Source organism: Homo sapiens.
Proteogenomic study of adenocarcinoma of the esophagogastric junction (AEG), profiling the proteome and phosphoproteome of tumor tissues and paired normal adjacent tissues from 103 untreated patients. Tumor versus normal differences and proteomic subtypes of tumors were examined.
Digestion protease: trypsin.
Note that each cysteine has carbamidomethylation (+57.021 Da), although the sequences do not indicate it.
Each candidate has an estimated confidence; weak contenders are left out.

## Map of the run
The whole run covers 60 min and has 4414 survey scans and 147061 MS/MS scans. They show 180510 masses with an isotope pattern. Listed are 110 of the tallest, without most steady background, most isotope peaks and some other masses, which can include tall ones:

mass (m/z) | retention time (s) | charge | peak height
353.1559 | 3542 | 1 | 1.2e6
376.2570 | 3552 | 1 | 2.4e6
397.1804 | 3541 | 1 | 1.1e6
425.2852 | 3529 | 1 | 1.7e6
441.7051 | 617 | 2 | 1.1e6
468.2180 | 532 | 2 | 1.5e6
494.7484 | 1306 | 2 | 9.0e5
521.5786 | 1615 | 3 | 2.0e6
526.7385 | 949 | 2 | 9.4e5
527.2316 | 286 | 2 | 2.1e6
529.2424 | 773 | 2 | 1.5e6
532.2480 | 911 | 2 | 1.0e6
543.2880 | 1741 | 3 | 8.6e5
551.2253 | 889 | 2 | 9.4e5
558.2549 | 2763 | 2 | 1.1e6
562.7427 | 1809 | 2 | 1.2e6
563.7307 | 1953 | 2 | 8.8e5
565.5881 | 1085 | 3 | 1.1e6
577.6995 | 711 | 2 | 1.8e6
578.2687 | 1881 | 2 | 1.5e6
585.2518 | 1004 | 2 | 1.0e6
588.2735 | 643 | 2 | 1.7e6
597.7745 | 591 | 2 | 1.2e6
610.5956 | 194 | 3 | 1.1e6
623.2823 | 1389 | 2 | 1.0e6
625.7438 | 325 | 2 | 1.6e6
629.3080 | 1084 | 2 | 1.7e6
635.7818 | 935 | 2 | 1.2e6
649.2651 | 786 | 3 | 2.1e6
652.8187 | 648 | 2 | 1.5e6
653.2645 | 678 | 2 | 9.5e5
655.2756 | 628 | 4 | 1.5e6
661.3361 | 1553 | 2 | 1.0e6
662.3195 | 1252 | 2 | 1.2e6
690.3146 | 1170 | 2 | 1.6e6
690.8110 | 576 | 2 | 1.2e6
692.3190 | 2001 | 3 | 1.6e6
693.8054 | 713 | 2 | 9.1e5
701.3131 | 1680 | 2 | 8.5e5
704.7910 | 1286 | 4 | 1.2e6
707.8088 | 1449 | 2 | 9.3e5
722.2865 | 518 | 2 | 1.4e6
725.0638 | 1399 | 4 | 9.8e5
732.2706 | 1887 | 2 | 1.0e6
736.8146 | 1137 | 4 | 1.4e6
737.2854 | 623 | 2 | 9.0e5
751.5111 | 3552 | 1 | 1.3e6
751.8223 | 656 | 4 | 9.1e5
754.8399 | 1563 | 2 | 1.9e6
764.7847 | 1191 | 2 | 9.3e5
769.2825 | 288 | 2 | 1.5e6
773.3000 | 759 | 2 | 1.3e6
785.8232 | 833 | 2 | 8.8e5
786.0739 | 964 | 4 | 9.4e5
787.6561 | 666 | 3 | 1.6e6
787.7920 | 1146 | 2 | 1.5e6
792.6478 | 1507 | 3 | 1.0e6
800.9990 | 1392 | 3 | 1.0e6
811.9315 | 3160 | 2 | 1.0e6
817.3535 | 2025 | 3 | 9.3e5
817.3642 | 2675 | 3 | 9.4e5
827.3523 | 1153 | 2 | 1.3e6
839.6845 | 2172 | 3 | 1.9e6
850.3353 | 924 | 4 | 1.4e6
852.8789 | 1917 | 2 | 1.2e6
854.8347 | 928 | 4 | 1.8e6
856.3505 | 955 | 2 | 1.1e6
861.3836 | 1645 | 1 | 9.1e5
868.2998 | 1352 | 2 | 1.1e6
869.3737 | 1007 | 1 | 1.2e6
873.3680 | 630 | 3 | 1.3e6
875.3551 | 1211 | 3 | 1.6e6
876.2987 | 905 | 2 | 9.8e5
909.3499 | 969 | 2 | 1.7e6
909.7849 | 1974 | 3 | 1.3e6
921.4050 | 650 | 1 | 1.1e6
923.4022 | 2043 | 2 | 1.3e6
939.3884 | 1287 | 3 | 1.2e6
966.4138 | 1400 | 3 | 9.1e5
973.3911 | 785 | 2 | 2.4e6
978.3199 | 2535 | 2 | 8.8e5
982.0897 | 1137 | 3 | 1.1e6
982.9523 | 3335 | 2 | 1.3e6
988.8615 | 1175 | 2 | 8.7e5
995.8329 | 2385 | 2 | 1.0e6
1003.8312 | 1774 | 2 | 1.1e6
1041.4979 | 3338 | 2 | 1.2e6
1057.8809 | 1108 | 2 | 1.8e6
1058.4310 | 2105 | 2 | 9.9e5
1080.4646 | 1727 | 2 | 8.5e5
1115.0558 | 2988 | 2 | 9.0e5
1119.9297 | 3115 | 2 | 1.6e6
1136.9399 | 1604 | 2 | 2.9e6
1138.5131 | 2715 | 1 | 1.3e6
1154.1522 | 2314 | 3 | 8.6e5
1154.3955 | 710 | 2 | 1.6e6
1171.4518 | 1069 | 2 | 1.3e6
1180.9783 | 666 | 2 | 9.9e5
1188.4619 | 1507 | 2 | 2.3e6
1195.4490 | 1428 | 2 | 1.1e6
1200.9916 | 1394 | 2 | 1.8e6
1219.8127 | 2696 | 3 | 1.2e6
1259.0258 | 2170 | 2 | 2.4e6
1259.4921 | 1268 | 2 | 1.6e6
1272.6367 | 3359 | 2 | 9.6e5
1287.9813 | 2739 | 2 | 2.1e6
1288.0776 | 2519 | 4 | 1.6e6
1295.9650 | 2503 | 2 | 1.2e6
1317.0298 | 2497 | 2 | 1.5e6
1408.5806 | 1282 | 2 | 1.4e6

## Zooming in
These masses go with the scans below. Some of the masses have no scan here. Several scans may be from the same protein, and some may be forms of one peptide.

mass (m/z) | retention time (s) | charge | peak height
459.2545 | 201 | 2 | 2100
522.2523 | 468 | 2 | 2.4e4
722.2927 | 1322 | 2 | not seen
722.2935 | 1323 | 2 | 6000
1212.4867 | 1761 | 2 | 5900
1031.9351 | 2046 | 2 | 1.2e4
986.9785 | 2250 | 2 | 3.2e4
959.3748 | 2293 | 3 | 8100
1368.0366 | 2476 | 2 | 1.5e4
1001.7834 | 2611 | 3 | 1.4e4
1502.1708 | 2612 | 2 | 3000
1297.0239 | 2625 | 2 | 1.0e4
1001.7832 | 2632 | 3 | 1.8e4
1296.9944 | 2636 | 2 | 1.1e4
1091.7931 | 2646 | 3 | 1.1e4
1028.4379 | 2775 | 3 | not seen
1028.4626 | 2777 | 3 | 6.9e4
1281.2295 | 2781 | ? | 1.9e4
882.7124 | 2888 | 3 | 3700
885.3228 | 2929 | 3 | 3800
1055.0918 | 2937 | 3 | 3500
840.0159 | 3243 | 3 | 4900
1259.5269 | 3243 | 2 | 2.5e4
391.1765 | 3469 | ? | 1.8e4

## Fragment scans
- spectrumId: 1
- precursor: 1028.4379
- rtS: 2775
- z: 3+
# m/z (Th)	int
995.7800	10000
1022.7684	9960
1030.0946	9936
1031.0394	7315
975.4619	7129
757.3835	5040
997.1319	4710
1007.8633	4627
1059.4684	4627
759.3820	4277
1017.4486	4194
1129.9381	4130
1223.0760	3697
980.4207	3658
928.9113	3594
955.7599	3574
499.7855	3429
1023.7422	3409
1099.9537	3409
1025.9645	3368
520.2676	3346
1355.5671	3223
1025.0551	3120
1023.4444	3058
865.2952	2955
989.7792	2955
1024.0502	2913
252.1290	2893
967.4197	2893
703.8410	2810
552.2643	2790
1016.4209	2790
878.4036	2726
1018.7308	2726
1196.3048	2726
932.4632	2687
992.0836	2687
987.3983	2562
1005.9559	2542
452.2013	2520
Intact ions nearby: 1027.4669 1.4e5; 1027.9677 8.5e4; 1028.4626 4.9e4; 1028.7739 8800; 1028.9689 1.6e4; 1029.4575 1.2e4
Fragment ions: y7 (757.3835), y9 2+ (499.7855), y18 2+ (975.4619), b10 (967.4197), prec-H3PO4 3+ (995.7800), prec-NH3 3+ (1022.7684)
Top hit: LSSSS(ph)PGATVS(ph)PSSSDAEYDKLPDADLAR (0.20) / LSSS(ph)SPGATVS(ph)PSSSDAEYDKLPDADLAR (0.05)
The site of the modification is ambiguous.
Protein: Nuclear receptor coactivator 7 (NCOA7, Q8NI08), if the peptide is right

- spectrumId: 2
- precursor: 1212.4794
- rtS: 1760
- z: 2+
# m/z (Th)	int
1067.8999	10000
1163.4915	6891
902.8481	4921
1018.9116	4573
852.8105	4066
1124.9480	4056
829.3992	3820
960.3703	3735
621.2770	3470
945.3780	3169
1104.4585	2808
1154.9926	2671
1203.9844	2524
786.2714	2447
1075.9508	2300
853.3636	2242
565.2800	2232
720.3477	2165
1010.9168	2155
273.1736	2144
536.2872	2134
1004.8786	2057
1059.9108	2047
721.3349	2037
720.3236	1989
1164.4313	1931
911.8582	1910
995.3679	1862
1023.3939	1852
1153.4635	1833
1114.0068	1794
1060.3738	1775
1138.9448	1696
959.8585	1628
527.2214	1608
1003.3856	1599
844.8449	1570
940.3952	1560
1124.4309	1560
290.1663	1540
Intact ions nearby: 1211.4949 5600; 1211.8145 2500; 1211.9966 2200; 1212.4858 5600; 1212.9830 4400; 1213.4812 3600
Fragment ions: y3 (290.1663), y6 (621.2770), y7 (720.3477), b7 (829.3992), b14 2+ (852.8105), b16 2+ (959.8585), b17 2+ (1003.3856), b18 2+ (1067.8999), b19 2+ (1124.4309), b15-H3PO4 2+ (853.3636), b18-H3PO4 2+ (1018.9116), prec-H3PO4 2+ (1163.4915), prec-NH3 2+ (1203.9844)
Top hit: AVQQHQHGYDS(ph)DEEVDSELGT (0.80) / AVQQHQHGY(ph)DSDEEVDSELGT (0.05)
The site of the modification is ambiguous.
Protein: SURP and G-patch domain-containing protein 1 (SUGP1, Q8IWZ8)

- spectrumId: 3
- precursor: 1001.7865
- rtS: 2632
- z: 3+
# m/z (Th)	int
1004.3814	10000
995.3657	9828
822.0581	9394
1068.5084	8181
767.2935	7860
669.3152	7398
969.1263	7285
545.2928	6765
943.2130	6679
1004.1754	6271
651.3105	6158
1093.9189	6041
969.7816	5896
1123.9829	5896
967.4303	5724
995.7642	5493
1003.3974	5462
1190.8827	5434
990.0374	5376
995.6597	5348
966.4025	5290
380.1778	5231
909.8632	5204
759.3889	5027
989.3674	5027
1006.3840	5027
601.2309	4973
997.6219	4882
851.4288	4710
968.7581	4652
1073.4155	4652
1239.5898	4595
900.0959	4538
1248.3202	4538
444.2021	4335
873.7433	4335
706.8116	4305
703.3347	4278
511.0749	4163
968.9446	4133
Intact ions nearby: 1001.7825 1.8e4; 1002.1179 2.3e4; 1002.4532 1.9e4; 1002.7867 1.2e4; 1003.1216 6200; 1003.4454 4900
Fragment ions: y20 2+ (1068.5084), b8 (767.2935), b10 (967.4303), b22 2+ (1123.9829), b5-H3PO4 (444.2021), b8-H3PO4 (669.3152), prec-H3PO4 3+ (969.1263), prec-H2O 3+ (995.7642)
Top hit: LSSSS(ph)PGATVSPSSSDAEYDKLPDADLAR (0.35) / LSSS(ph)SPGATVSPSSSDAEYDKLPDADLAR (0.10) / LSS(ph)SSPGATVSPSSSDAEYDKLPDADLAR (0.05) / LS(ph)SSSPGATVSPSSSDAEYDKLPDADLAR (0.05)
The site of the modification is ambiguous.
Protein: Nuclear receptor coactivator 7 (NCOA7, Q8NI08), if the peptide is right

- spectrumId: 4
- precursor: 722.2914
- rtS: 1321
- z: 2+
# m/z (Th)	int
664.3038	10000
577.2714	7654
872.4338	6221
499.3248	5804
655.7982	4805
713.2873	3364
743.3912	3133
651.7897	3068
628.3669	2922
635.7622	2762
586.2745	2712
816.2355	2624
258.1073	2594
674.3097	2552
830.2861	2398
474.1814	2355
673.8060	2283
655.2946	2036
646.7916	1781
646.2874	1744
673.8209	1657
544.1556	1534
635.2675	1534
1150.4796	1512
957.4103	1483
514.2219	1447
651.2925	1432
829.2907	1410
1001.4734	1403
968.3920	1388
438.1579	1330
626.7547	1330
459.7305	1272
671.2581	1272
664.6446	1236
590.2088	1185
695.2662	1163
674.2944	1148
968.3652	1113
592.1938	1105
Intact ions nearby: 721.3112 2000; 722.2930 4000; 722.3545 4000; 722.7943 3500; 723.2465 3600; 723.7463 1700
Fragment ions: y5 (499.3248), y6 (628.3669), y7 (743.3912), y8 (872.4338), y9 (1001.4734), y11 2+ (635.2675), b7 (816.2355), y10-H2O (1150.4796), y11-H3PO4 2+ (586.2745), y11-NH3 2+ (626.7547), b3-H2O (258.1073), b5-H3PO4 (474.1814), prec-H2O 2+ (713.2873)
Top hit: SSTS(ph)EEDEPGVVK (0.65) / SST(ph)SEEDEPGVVK (0.25)
The site of the modification is ambiguous.
Protein: Nuclear receptor coactivator 7 (NCOA7, Q8NI08)

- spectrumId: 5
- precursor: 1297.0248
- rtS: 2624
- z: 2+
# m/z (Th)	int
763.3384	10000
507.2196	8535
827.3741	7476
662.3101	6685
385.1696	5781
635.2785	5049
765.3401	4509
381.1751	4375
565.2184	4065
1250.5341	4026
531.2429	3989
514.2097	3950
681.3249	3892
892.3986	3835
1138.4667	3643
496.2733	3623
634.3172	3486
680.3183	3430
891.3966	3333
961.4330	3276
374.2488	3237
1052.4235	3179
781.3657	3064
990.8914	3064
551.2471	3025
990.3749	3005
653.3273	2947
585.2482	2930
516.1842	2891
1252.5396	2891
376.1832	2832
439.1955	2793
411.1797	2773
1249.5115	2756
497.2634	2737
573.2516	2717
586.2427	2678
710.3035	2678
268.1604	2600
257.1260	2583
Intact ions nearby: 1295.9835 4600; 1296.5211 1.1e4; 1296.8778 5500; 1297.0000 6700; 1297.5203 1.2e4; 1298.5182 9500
Fragment ions: y3 (376.1832), y4 (507.2196), y5 (635.2785), y7 (763.3384), y8 (891.3966), y10 (1138.4667), b4-H2O (411.1797), b6-H2O (585.2482), b8-H2O (827.3741), int. QGA (257.1260)
Top hit: EALDSSLES(ph)TLDNSCQGAQMDNK (0.35) / EALDSSLEST(ph)LDNSCQGAQMDNK (0.30) / EALDSS(ph)LESTLDNSCQGAQMDNK (0.10) / EALDS(ph)SLESTLDNSCQGAQMDNK (0.10)
The site of the modification is ambiguous.
Protein: Nuclear receptor coactivator 7 (NCOA7, Q8NI08)

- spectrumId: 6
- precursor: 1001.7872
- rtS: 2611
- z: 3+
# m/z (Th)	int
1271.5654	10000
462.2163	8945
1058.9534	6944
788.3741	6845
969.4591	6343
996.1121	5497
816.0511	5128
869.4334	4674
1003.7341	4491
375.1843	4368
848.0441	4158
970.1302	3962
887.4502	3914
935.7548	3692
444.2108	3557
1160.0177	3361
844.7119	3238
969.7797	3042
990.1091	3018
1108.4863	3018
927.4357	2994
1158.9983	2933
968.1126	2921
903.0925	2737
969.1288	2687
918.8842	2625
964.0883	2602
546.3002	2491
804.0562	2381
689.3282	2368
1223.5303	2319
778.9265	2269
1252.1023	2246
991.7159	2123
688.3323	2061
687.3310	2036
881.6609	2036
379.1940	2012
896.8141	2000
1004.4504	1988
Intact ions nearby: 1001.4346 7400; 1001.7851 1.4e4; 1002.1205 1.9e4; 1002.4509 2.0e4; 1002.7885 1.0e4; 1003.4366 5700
Fragment ions: y7 2+ (379.1940), y19 2+ (1058.9534), y20 2+ (1108.4863), y21 2+ (1158.9983), y24 2+ (1271.5654), y28 3+ (964.0883), b4 (375.1843), b5 (462.2163), b8 (687.3310), b9 (788.3741), b10 (887.4502), b5-H2O (444.2108), b10-H2O (869.4334), prec-H3PO4 3+ (969.1288), prec-NH3 3+ (996.1121), prec-H3PO4 3+ isotope (969.4591)
Top hit: LSSSSPGATVSPSSSDAEY(ph)DKLPDADLAR (0.45) / LSSSSPGATVSPSSS(ph)DAEYDKLPDADLAR (0.05)
The site of the modification is ambiguous.
Protein: Nuclear receptor coactivator 7 (NCOA7, Q8NI08), if the peptide is right

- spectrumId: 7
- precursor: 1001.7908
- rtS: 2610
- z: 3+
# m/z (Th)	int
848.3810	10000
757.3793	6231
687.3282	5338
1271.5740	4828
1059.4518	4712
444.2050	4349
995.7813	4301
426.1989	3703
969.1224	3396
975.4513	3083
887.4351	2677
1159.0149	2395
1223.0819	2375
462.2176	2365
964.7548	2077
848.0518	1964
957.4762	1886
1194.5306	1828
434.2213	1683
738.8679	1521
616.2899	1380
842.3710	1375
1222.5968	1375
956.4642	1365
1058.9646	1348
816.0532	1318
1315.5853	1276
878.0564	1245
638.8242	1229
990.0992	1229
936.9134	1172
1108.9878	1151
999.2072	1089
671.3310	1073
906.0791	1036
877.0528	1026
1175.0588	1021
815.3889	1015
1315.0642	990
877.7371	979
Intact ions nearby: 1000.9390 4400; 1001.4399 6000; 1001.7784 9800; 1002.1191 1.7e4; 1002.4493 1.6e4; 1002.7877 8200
Fragment ions: y7 (757.3793), y11 2+ (638.8242), y13 2+ (738.8679), y18 2+ (975.4513), y19 2+ (1058.9646), y21 2+ (1159.0149), y22 2+ (1194.5306), y24 2+ (1271.5740), y25 2+ (1315.0642), b5 (462.2176), b7 (616.2899), b8 (687.3282), b10 (887.4351), y24-H3PO4 2+ (1222.5968), b5-H2O (444.2050), b11-H3PO4 (956.4642), a5 (434.2213), prec-H3PO4 3+ (969.1224), prec-H2O 3+ (995.7813)
Top hit: LSSSSPGATVS(ph)PSSSDAEYDKLPDADLAR (0.85)
Protein: Nuclear receptor coactivator 7 (NCOA7, Q8NI08)

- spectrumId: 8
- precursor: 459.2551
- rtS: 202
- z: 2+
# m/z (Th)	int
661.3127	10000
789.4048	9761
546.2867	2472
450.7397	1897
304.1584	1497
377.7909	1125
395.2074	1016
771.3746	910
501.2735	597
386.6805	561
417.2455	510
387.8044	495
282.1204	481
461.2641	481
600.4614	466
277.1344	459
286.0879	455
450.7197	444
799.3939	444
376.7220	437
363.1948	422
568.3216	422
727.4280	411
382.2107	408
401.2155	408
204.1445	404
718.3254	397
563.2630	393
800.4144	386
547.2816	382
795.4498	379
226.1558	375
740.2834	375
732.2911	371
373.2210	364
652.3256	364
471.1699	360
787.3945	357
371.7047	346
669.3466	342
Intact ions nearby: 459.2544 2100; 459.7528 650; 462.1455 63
Fragment ions: y2 (304.1584), y3 (417.2455), y4 (546.2867), y5 (661.3127), y6 (789.4048), y6 2+ (395.2074), b4 (501.2735), b6-H2O 2+ (363.1948), prec-NH3 2+ (450.7397)
Top hit: KKDELER (0.90)
Protein: Small ribosomal subunit protein uS7 (RPS5, P46782)

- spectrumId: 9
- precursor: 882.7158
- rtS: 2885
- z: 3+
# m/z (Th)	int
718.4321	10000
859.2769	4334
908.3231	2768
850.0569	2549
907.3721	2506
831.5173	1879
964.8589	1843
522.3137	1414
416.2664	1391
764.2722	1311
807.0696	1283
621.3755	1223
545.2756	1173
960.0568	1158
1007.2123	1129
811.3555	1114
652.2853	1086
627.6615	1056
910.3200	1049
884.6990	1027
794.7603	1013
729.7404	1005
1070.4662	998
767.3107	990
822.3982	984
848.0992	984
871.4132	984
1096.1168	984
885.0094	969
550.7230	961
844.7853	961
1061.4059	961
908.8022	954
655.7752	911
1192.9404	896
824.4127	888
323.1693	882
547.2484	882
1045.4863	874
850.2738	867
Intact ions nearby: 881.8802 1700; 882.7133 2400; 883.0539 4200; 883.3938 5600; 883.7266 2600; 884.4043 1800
Fragment ions: y4 (522.3137), y5 (621.3755), y6 (718.4321), y7 (831.5173), y7 2+ (416.2664), y17 2+ (1045.4863), b11 2+ (729.7404), b14 2+ (908.3231), b15 2+ (964.8589), b13-NH3 2+ (850.2738), b18-H3PO4 2+ (1070.4662), prec-H3PO4 3+ (850.0569)
Top hit: KS(ph)TCSYYEDEDEEVLPVLRPH (0.50) / KST(ph)CSYYEDEDEEVLPVLRPH (0.15) / KSTCSYY(ph)EDEDEEVLPVLRPH (0.10) / KSTCSY(ph)YEDEDEEVLPVLRPH (0.10)
The site of the modification is ambiguous.
Protein: Nuclear receptor coactivator 7 (NCOA7, Q8NI08)

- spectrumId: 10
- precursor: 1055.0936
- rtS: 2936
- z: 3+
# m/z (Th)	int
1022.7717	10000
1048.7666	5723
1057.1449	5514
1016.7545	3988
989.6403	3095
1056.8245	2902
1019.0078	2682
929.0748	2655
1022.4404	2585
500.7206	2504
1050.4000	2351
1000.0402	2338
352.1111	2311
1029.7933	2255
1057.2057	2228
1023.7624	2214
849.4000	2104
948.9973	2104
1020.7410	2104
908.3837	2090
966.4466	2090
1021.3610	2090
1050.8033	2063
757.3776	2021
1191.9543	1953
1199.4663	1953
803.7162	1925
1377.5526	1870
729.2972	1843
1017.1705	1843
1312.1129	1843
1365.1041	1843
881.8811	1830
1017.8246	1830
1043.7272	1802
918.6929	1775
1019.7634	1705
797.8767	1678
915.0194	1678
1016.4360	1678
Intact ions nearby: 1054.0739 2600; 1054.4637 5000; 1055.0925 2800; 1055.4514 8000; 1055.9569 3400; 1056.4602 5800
Fragment ions: none
Top hit: not identified

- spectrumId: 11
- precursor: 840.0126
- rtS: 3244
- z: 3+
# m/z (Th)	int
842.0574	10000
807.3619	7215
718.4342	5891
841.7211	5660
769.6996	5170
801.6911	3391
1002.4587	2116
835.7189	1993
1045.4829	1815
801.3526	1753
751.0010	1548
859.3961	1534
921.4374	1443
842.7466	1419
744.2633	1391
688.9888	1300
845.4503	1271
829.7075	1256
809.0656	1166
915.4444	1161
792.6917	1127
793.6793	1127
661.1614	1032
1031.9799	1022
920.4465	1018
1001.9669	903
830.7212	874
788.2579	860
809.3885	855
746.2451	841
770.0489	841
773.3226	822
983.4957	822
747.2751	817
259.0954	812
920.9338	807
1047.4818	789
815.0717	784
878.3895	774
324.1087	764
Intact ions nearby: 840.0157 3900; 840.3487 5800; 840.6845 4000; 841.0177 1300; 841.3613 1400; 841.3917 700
Fragment ions: y6 (718.4342), y15 2+ (920.4465), y16 2+ (1001.9669), y17 2+ (1045.4829), b5-H2O (661.1614), b6-H3PO4 (744.2633), prec-H3PO4 3+ (807.3619)
Top hit: S(ph)TCSYYEDEDEEVLPVLRPH (0.70) / ST(ph)CSYYEDEDEEVLPVLRPH (0.15)
The site of the modification is ambiguous.
Protein: Nuclear receptor coactivator 7 (NCOA7, Q8NI08)

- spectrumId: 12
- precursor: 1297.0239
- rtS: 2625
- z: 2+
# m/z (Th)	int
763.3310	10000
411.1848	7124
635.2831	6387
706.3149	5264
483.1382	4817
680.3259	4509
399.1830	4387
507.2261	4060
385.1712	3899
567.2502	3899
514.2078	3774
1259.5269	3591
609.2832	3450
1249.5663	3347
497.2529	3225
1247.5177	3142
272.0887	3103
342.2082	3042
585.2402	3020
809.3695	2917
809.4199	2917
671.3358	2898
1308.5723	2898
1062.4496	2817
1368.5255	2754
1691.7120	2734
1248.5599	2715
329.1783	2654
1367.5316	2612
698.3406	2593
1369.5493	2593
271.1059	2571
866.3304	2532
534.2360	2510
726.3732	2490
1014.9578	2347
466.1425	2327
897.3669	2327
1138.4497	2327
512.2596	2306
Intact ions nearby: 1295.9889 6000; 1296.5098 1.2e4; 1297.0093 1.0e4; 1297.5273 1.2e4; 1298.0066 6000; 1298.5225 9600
Fragment ions: y4 (507.2261), y5 (635.2831), y6 (706.3149), y7 (763.3310), y10 (1138.4497), y12 (1367.5316), y15-NH3 2+ (866.3304), b4-H2O (411.1848), b6-H2O (585.2402), b7-H2O (698.3406), y12 isotope (1368.5255)
Top hit: EALDSSLES(ph)TLDNSCQGAQMDNK (0.40) / EALDSS(ph)LESTLDNSCQGAQMDNK (0.20) / EALDSSLEST(ph)LDNSCQGAQMDNK (0.15) / EALDS(ph)SLESTLDNSCQGAQMDNK (0.05)
The site of the modification is ambiguous.
Protein: Nuclear receptor coactivator 7 (NCOA7, Q8NI08)

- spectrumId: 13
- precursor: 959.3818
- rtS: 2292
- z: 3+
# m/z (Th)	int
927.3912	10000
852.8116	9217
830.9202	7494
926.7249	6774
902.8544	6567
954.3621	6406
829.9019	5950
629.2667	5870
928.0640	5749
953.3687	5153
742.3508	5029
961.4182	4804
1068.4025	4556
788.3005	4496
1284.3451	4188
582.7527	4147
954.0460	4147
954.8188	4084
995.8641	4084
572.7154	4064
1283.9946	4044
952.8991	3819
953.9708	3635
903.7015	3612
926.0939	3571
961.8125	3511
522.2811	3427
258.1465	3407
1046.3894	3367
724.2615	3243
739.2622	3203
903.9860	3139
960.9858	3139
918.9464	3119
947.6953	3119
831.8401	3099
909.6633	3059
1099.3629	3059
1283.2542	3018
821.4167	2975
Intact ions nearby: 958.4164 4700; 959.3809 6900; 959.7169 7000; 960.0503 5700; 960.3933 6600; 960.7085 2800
Fragment ions: y5 (629.2667), y6 (742.3508), y16 2+ (995.8641), b13 2+ (788.3005), b14 2+ (852.8116), prec-H3PO4 3+ (926.7249)
Top hit: AVQQHQHGY(ph)DSDEEVDSELGTWEH (0.45) / AVQQHQHGYDS(ph)DEEVDSELGTWEH (0.05)
The site of the modification is ambiguous.
Protein: SURP and G-patch domain-containing protein 1 (SUGP1, Q8IWZ8), if the peptide is right

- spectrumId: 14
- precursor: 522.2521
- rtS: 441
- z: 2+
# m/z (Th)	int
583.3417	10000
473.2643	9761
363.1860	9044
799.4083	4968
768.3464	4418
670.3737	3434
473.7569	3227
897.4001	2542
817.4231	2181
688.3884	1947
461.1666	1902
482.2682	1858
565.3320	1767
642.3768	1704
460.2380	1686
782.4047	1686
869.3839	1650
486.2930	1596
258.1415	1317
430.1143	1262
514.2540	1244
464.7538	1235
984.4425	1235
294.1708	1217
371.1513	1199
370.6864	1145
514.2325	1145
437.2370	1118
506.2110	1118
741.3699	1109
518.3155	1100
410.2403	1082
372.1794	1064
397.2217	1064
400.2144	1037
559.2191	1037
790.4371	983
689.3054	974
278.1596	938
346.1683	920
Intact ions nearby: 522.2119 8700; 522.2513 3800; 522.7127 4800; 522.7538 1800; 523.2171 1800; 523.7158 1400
Fragment ions: y4 (486.2930), y5 (583.3417), b2 (294.1708), b3 (461.1666), b6 (768.3464), b7 (897.4001), y2-H2O (258.1415), y5-H2O (565.3320), y7-H2O (869.3839), b3-H3PO4 (363.1860), b4-H3PO4 (460.2380), b6-H3PO4 (670.3737), b7-H3PO4 (799.4083), b7-H3PO4 2+ (400.2144), prec-H3PO4 2+ (473.2643), int. PPIE (437.2370)
Top hit: RHS(ph)PPIEK (0.99)
Protein: mRNA-decapping enzyme 1B (DCP1B, Q8IZD4)

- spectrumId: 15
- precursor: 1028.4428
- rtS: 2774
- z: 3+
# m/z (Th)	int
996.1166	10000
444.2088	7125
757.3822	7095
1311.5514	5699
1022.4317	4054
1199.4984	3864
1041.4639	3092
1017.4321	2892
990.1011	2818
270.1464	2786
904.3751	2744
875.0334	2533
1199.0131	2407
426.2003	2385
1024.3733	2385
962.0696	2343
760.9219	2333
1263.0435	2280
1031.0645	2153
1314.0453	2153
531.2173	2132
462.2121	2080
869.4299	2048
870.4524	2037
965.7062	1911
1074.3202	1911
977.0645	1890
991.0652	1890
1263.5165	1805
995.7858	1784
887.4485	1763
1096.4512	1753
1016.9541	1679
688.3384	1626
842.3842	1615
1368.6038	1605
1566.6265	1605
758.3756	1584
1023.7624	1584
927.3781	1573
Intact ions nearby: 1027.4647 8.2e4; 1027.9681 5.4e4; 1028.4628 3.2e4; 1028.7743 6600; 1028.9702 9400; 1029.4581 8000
Fragment ions: y7 (757.3822), y8 (870.4524), y21 2+ (1199.0131), y23 2+ (1263.0435), y24 2+ (1311.5514), b5 (462.2121), b10 (887.4485), b3-H2O (270.1464), b5-H2O (444.2088), b10-H2O (869.4299), b26-H3PO4 2+ (1314.0453), prec-H3PO4 3+ (995.7858), prec-H2O 3+ (1022.4317)
Top hit: LSSSSPGATVS(ph)PSSS(ph)DAEYDKLPDADLAR (0.10) / LSSSSPGATVS(ph)PS(ph)SSDAEYDKLPDADLAR (0.10) / LSSSSPGATVSPS(ph)SS(ph)DAEYDKLPDADLAR (0.10) / LSSSSPGATVS(ph)PSS(ph)SDAEYDKLPDADLAR (0.10)
The site of the modification is ambiguous.
Protein: Nuclear receptor coactivator 7 (NCOA7, Q8NI08), if the peptide is right

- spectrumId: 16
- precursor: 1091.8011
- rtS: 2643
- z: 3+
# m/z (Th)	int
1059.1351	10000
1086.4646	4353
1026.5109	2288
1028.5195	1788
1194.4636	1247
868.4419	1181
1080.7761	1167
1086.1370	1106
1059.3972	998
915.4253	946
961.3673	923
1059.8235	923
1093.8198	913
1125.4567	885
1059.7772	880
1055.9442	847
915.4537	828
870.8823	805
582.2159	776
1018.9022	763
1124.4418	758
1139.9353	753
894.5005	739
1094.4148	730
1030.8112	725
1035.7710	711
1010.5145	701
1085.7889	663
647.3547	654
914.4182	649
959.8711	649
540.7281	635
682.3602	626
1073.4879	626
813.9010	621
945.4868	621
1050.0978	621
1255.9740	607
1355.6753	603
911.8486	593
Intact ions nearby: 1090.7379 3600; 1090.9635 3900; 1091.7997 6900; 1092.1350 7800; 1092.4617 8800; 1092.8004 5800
Fragment ions: y5 (682.3602), y6 (868.4419), y8 (1026.5109), y11 (1355.6753), y15 2+ (914.4182), y19 2+ (1194.4636), b16 2+ (959.8711), b19 2+ (1124.4418), b18-H3PO4 2+ (1018.9022), b18-NH3 2+ (1059.3972), prec-H3PO4 3+ (1059.1351), prec-H2O 3+ (1085.7889), prec-NH3 3+ (1086.1370)
Top hit: AVQQHQHGYDS(ph)DEEVDSELGTWEHQLR (0.45) / AVQQHQHGY(ph)DSDEEVDSELGTWEHQLR (0.40)
The site of the modification is ambiguous.
Protein: SURP and G-patch domain-containing protein 1 (SUGP1, Q8IWZ8)

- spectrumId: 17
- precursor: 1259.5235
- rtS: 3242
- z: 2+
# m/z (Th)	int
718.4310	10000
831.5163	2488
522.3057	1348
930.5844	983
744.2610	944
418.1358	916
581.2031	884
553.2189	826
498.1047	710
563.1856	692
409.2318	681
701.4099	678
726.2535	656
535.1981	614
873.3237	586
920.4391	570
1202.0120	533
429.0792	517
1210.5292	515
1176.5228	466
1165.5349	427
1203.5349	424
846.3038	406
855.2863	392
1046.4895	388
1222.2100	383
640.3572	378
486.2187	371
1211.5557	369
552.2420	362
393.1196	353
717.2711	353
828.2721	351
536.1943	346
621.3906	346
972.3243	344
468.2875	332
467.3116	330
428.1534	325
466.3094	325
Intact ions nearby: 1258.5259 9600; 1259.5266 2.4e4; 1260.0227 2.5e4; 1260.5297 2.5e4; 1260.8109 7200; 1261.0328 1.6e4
Fragment ions: y3 (409.2318), y4 (522.3057), y5 (621.3906), y6 (718.4310), y7 (831.5163), y8 (930.5844), y15 2+ (920.4391), b3 (429.0792), y6-NH3 (701.4099), b4-H3PO4 (418.1358), b4-H2O (498.1047), b5-H3PO4 (581.2031), b6-H3PO4 (744.2610), b7-H3PO4 (873.3237), prec-H3PO4 2+ (1210.5292), int. PVLR (466.3094)
Top hit: S(ph)TCSYYEDEDEEVLPVLRPH (0.35) / ST(ph)CSYYEDEDEEVLPVLRPH (0.30) / STCS(ph)YYEDEDEEVLPVLRPH (0.30)
The site of the modification is ambiguous.
Protein: Nuclear receptor coactivator 7 (NCOA7, Q8NI08)

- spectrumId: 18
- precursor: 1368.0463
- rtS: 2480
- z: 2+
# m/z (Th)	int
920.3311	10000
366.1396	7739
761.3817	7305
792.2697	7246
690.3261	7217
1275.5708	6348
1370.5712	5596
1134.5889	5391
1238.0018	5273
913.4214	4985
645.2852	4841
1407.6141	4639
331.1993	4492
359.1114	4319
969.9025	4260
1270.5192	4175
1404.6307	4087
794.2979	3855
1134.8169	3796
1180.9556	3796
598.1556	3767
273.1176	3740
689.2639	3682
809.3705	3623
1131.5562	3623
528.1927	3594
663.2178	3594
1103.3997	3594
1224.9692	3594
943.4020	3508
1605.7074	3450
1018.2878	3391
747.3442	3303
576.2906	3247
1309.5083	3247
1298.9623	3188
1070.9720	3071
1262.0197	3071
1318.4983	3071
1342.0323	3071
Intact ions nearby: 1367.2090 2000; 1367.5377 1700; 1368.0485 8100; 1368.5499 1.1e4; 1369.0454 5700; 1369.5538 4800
Fragment ions: y3 (331.1993), y6 (576.2906), y8 (761.3817), y13 (1275.5708), y14 (1404.6307), b8 (1018.2878), b6-H3PO4 (663.2178), b7-H3PO4 (792.2697), b8-H3PO4 (920.3311), int. ANS (273.1176)
Top hit: FDDS(ph)DTEQIAEEGDDNLANSASPSK (0.50) / FDDSDT(ph)EQIAEEGDDNLANSASPSK (0.40)
The site of the modification is ambiguous.
Protein: 1-phosphatidylinositol 3-phosphate 5-kinase (PIKFYVE, Q9Y2I7)

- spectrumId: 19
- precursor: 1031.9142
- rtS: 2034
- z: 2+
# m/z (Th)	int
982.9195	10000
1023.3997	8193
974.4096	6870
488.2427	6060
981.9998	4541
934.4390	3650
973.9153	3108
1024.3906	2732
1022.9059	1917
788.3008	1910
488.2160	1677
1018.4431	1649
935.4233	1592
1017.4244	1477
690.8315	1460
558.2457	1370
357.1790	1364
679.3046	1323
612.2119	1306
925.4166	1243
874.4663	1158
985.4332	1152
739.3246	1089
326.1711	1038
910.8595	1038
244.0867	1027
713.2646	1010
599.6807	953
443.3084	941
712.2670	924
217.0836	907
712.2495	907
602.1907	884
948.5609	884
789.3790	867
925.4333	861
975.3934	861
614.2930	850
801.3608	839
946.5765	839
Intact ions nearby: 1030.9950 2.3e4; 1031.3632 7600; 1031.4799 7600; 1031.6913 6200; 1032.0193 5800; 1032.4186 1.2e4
Fragment ions: y4 (488.2427), y6 (712.2670), b3 (357.1790), b4 (488.2160), b13 2+ (788.3008), y6-H3PO4 (614.2930), y13-H3PO4 2+ (739.3246), prec-H3PO4 2+ (982.9195), prec-H2O 2+ (1022.9059), prec-NH3 2+ (1023.3997), int. ES (217.0836), int. PEV (326.1711)
Top hit: QDIMPEVDKQS(ph)GS(ph)PESR (0.90)
Protein: Nuclear receptor coactivator 7 (NCOA7, Q8NI08)

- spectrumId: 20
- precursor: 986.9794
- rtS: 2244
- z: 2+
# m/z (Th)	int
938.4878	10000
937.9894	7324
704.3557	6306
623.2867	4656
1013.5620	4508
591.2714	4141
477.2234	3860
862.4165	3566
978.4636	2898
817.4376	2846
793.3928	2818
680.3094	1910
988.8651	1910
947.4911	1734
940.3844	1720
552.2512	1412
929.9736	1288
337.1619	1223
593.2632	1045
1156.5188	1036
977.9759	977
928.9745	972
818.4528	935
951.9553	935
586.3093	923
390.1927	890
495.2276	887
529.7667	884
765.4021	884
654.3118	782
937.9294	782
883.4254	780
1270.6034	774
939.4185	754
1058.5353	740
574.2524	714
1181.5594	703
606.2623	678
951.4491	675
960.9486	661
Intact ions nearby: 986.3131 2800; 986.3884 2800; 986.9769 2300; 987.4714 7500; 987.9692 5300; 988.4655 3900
Fragment ions: y4 (390.1927), y5 (477.2234), y6 (591.2714), y7 (704.3557), y8 (817.4376), y10 (1013.5620), y19 2+ (951.4491), b3 (337.1619), b5 (495.2276), b6 (552.2512), b7 (623.2867), b8 (680.3094), b9 (793.3928), b12 (1156.5188), y6-NH3 (574.2524), b7-NH3 (606.2623), b10-H3PO4 (862.4165), b12-H3PO4 (1058.5353), b12-H3PO4 2+ (529.7667), b13-H3PO4 2+ (586.3093), a9 (765.4021), prec-H3PO4 2+ (937.9894), prec-H2O 2+ (977.9759), prec-NH3 2+ (978.4636), prec-H3PO4 2+ isotope (938.4878), y19 2+ isotope (951.9553)
Top hit: AHQGTGAGIS(ph)PVILNSGEGK (0.99)
Protein: mRNA-decapping enzyme 1B (DCP1B, Q8IZD4)

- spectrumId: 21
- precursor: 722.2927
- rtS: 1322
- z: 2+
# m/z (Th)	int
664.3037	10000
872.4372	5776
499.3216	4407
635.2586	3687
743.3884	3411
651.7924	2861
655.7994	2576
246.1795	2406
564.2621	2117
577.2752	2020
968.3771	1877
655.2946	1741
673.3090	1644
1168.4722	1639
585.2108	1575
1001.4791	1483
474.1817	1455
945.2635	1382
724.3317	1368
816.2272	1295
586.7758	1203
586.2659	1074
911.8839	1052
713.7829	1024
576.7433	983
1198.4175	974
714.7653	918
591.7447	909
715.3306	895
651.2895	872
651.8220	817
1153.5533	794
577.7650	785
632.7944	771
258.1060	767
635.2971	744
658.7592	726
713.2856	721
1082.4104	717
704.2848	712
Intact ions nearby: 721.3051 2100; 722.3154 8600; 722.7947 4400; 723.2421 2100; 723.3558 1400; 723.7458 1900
Fragment ions: y2 (246.1795), y5 (499.3216), y7 (743.3884), y8 (872.4372), y9 (1001.4791), y10 (1168.4722), y11 2+ (635.2586), b7 (816.2272), b8 (945.2635), b11 (1198.4175), y11-H3PO4 2+ (586.2659), b3-H2O (258.1060), b5-H3PO4 (474.1817), prec-H3PO4 2+ (673.3090), prec-H2O 2+ (713.2856), prec-NH3 2+ (713.7829)
Top hit: SSTS(ph)EEDEPGVVK (0.90)
Protein: Nuclear receptor coactivator 7 (NCOA7, Q8NI08)

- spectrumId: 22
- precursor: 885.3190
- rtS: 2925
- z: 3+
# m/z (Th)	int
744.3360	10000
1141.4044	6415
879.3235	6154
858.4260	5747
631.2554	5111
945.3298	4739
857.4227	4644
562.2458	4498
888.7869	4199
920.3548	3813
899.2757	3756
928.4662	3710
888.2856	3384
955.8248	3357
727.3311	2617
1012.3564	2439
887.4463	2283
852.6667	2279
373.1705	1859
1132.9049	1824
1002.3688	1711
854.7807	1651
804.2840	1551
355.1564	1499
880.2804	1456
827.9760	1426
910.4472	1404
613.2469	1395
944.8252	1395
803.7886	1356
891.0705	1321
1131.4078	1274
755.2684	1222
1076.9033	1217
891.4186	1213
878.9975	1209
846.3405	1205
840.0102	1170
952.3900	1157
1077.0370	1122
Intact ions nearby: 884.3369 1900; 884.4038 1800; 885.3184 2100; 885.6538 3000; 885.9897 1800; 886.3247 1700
Fragment ions: none
Top hit: no confident match

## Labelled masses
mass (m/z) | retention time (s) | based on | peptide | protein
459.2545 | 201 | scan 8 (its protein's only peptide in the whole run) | KKDELER | RPS5 (rests on one peptide)
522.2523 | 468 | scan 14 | RHS(ph)PPIEK | DCP1B
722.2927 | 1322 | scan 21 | SSTS(ph)EEDEPGVVK | NCOA7
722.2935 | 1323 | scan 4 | SSTS(ph)EEDEPGVVK (site uncertain) | NCOA7
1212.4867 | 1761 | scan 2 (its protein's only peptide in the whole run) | AVQQHQHGYDS(ph)DEEVDSELGT (site uncertain) | SUGP1 (rests on one peptide)
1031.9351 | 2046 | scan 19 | QDIMPEVDKQS(ph)GS(ph)PESR | NCOA7
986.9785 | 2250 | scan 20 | AHQGTGAGIS(ph)PVILNSGEGK | DCP1B
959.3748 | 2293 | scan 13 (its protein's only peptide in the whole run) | AVQQHQHGY(ph)DSDEEVDSELGTWEH (only a guess) | SUGP1, if the peptide is right (rests on one peptide)
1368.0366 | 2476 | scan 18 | FDDS(ph)DTEQIAEEGDDNLANSASPSK (site uncertain) | PIKFYVE
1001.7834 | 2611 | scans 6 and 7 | LSSSSPGATVS(ph)PSSSDAEYDKLPDADLAR | NCOA7
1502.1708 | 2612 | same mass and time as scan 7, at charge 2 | LSSSSPGATVS(ph)PSSSDAEYDKLPDADLAR | NCOA7
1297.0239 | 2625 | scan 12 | EALDSSLES(ph)TLDNSCQGAQMDNK (site uncertain) | NCOA7
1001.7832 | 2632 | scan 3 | LSSSS(ph)PGATVSPSSSDAEYDKLPDADLAR (only a guess) | NCOA7, if the peptide is right
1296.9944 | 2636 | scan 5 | EALDSSLES(ph)TLDNSCQGAQMDNK (site uncertain) | NCOA7
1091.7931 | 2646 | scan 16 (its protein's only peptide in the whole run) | AVQQHQHGYDS(ph)DEEVDSELGTWEHQLR (site uncertain) | SUGP1 (rests on one peptide)
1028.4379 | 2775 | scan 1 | LSSSS(ph)PGATVS(ph)PSSSDAEYDKLPDADLAR (only a guess) | NCOA7, if the peptide is right
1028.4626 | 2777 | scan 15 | LSSSSPGATVS(ph)PSSS(ph)DAEYDKLPDADLAR (only a guess) | NCOA7, if the peptide is right
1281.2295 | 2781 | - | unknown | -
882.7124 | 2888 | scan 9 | KS(ph)TCSYYEDEDEEVLPVLRPH (site uncertain) | NCOA7
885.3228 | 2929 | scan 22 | unknown | -
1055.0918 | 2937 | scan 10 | unknown | -
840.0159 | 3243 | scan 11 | S(ph)TCSYYEDEDEEVLPVLRPH (site uncertain) | NCOA7
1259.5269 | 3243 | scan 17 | S(ph)TCSYYEDEDEEVLPVLRPH (site uncertain) | NCOA7
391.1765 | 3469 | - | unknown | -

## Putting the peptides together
- Scans 2 and 16: 2 peptides of SURP and G-patch domain-containing protein 1 (SUGP1, Q8IWZ8). These scans cover residues 475-501 of its 645 residues. Scan 13 may belong here too.
- Scans 4, 5, 7, 9, 11, 12, 17, 19 and 21: 6 peptides of Nuclear receptor coactivator 7 (NCOA7, Q8NI08). These scans cover residues 169-197, 208-220, 490-506, 604-626 and 759-779 of its 942 residues. Scans 1, 3, 6 and 15 may belong here too.
- Scans 14 and 20: 2 peptides of mRNA-decapping enzyme 1B (DCP1B, Q8IZD4). These scans cover residues 138-157 and 281-288 of its 617 residues.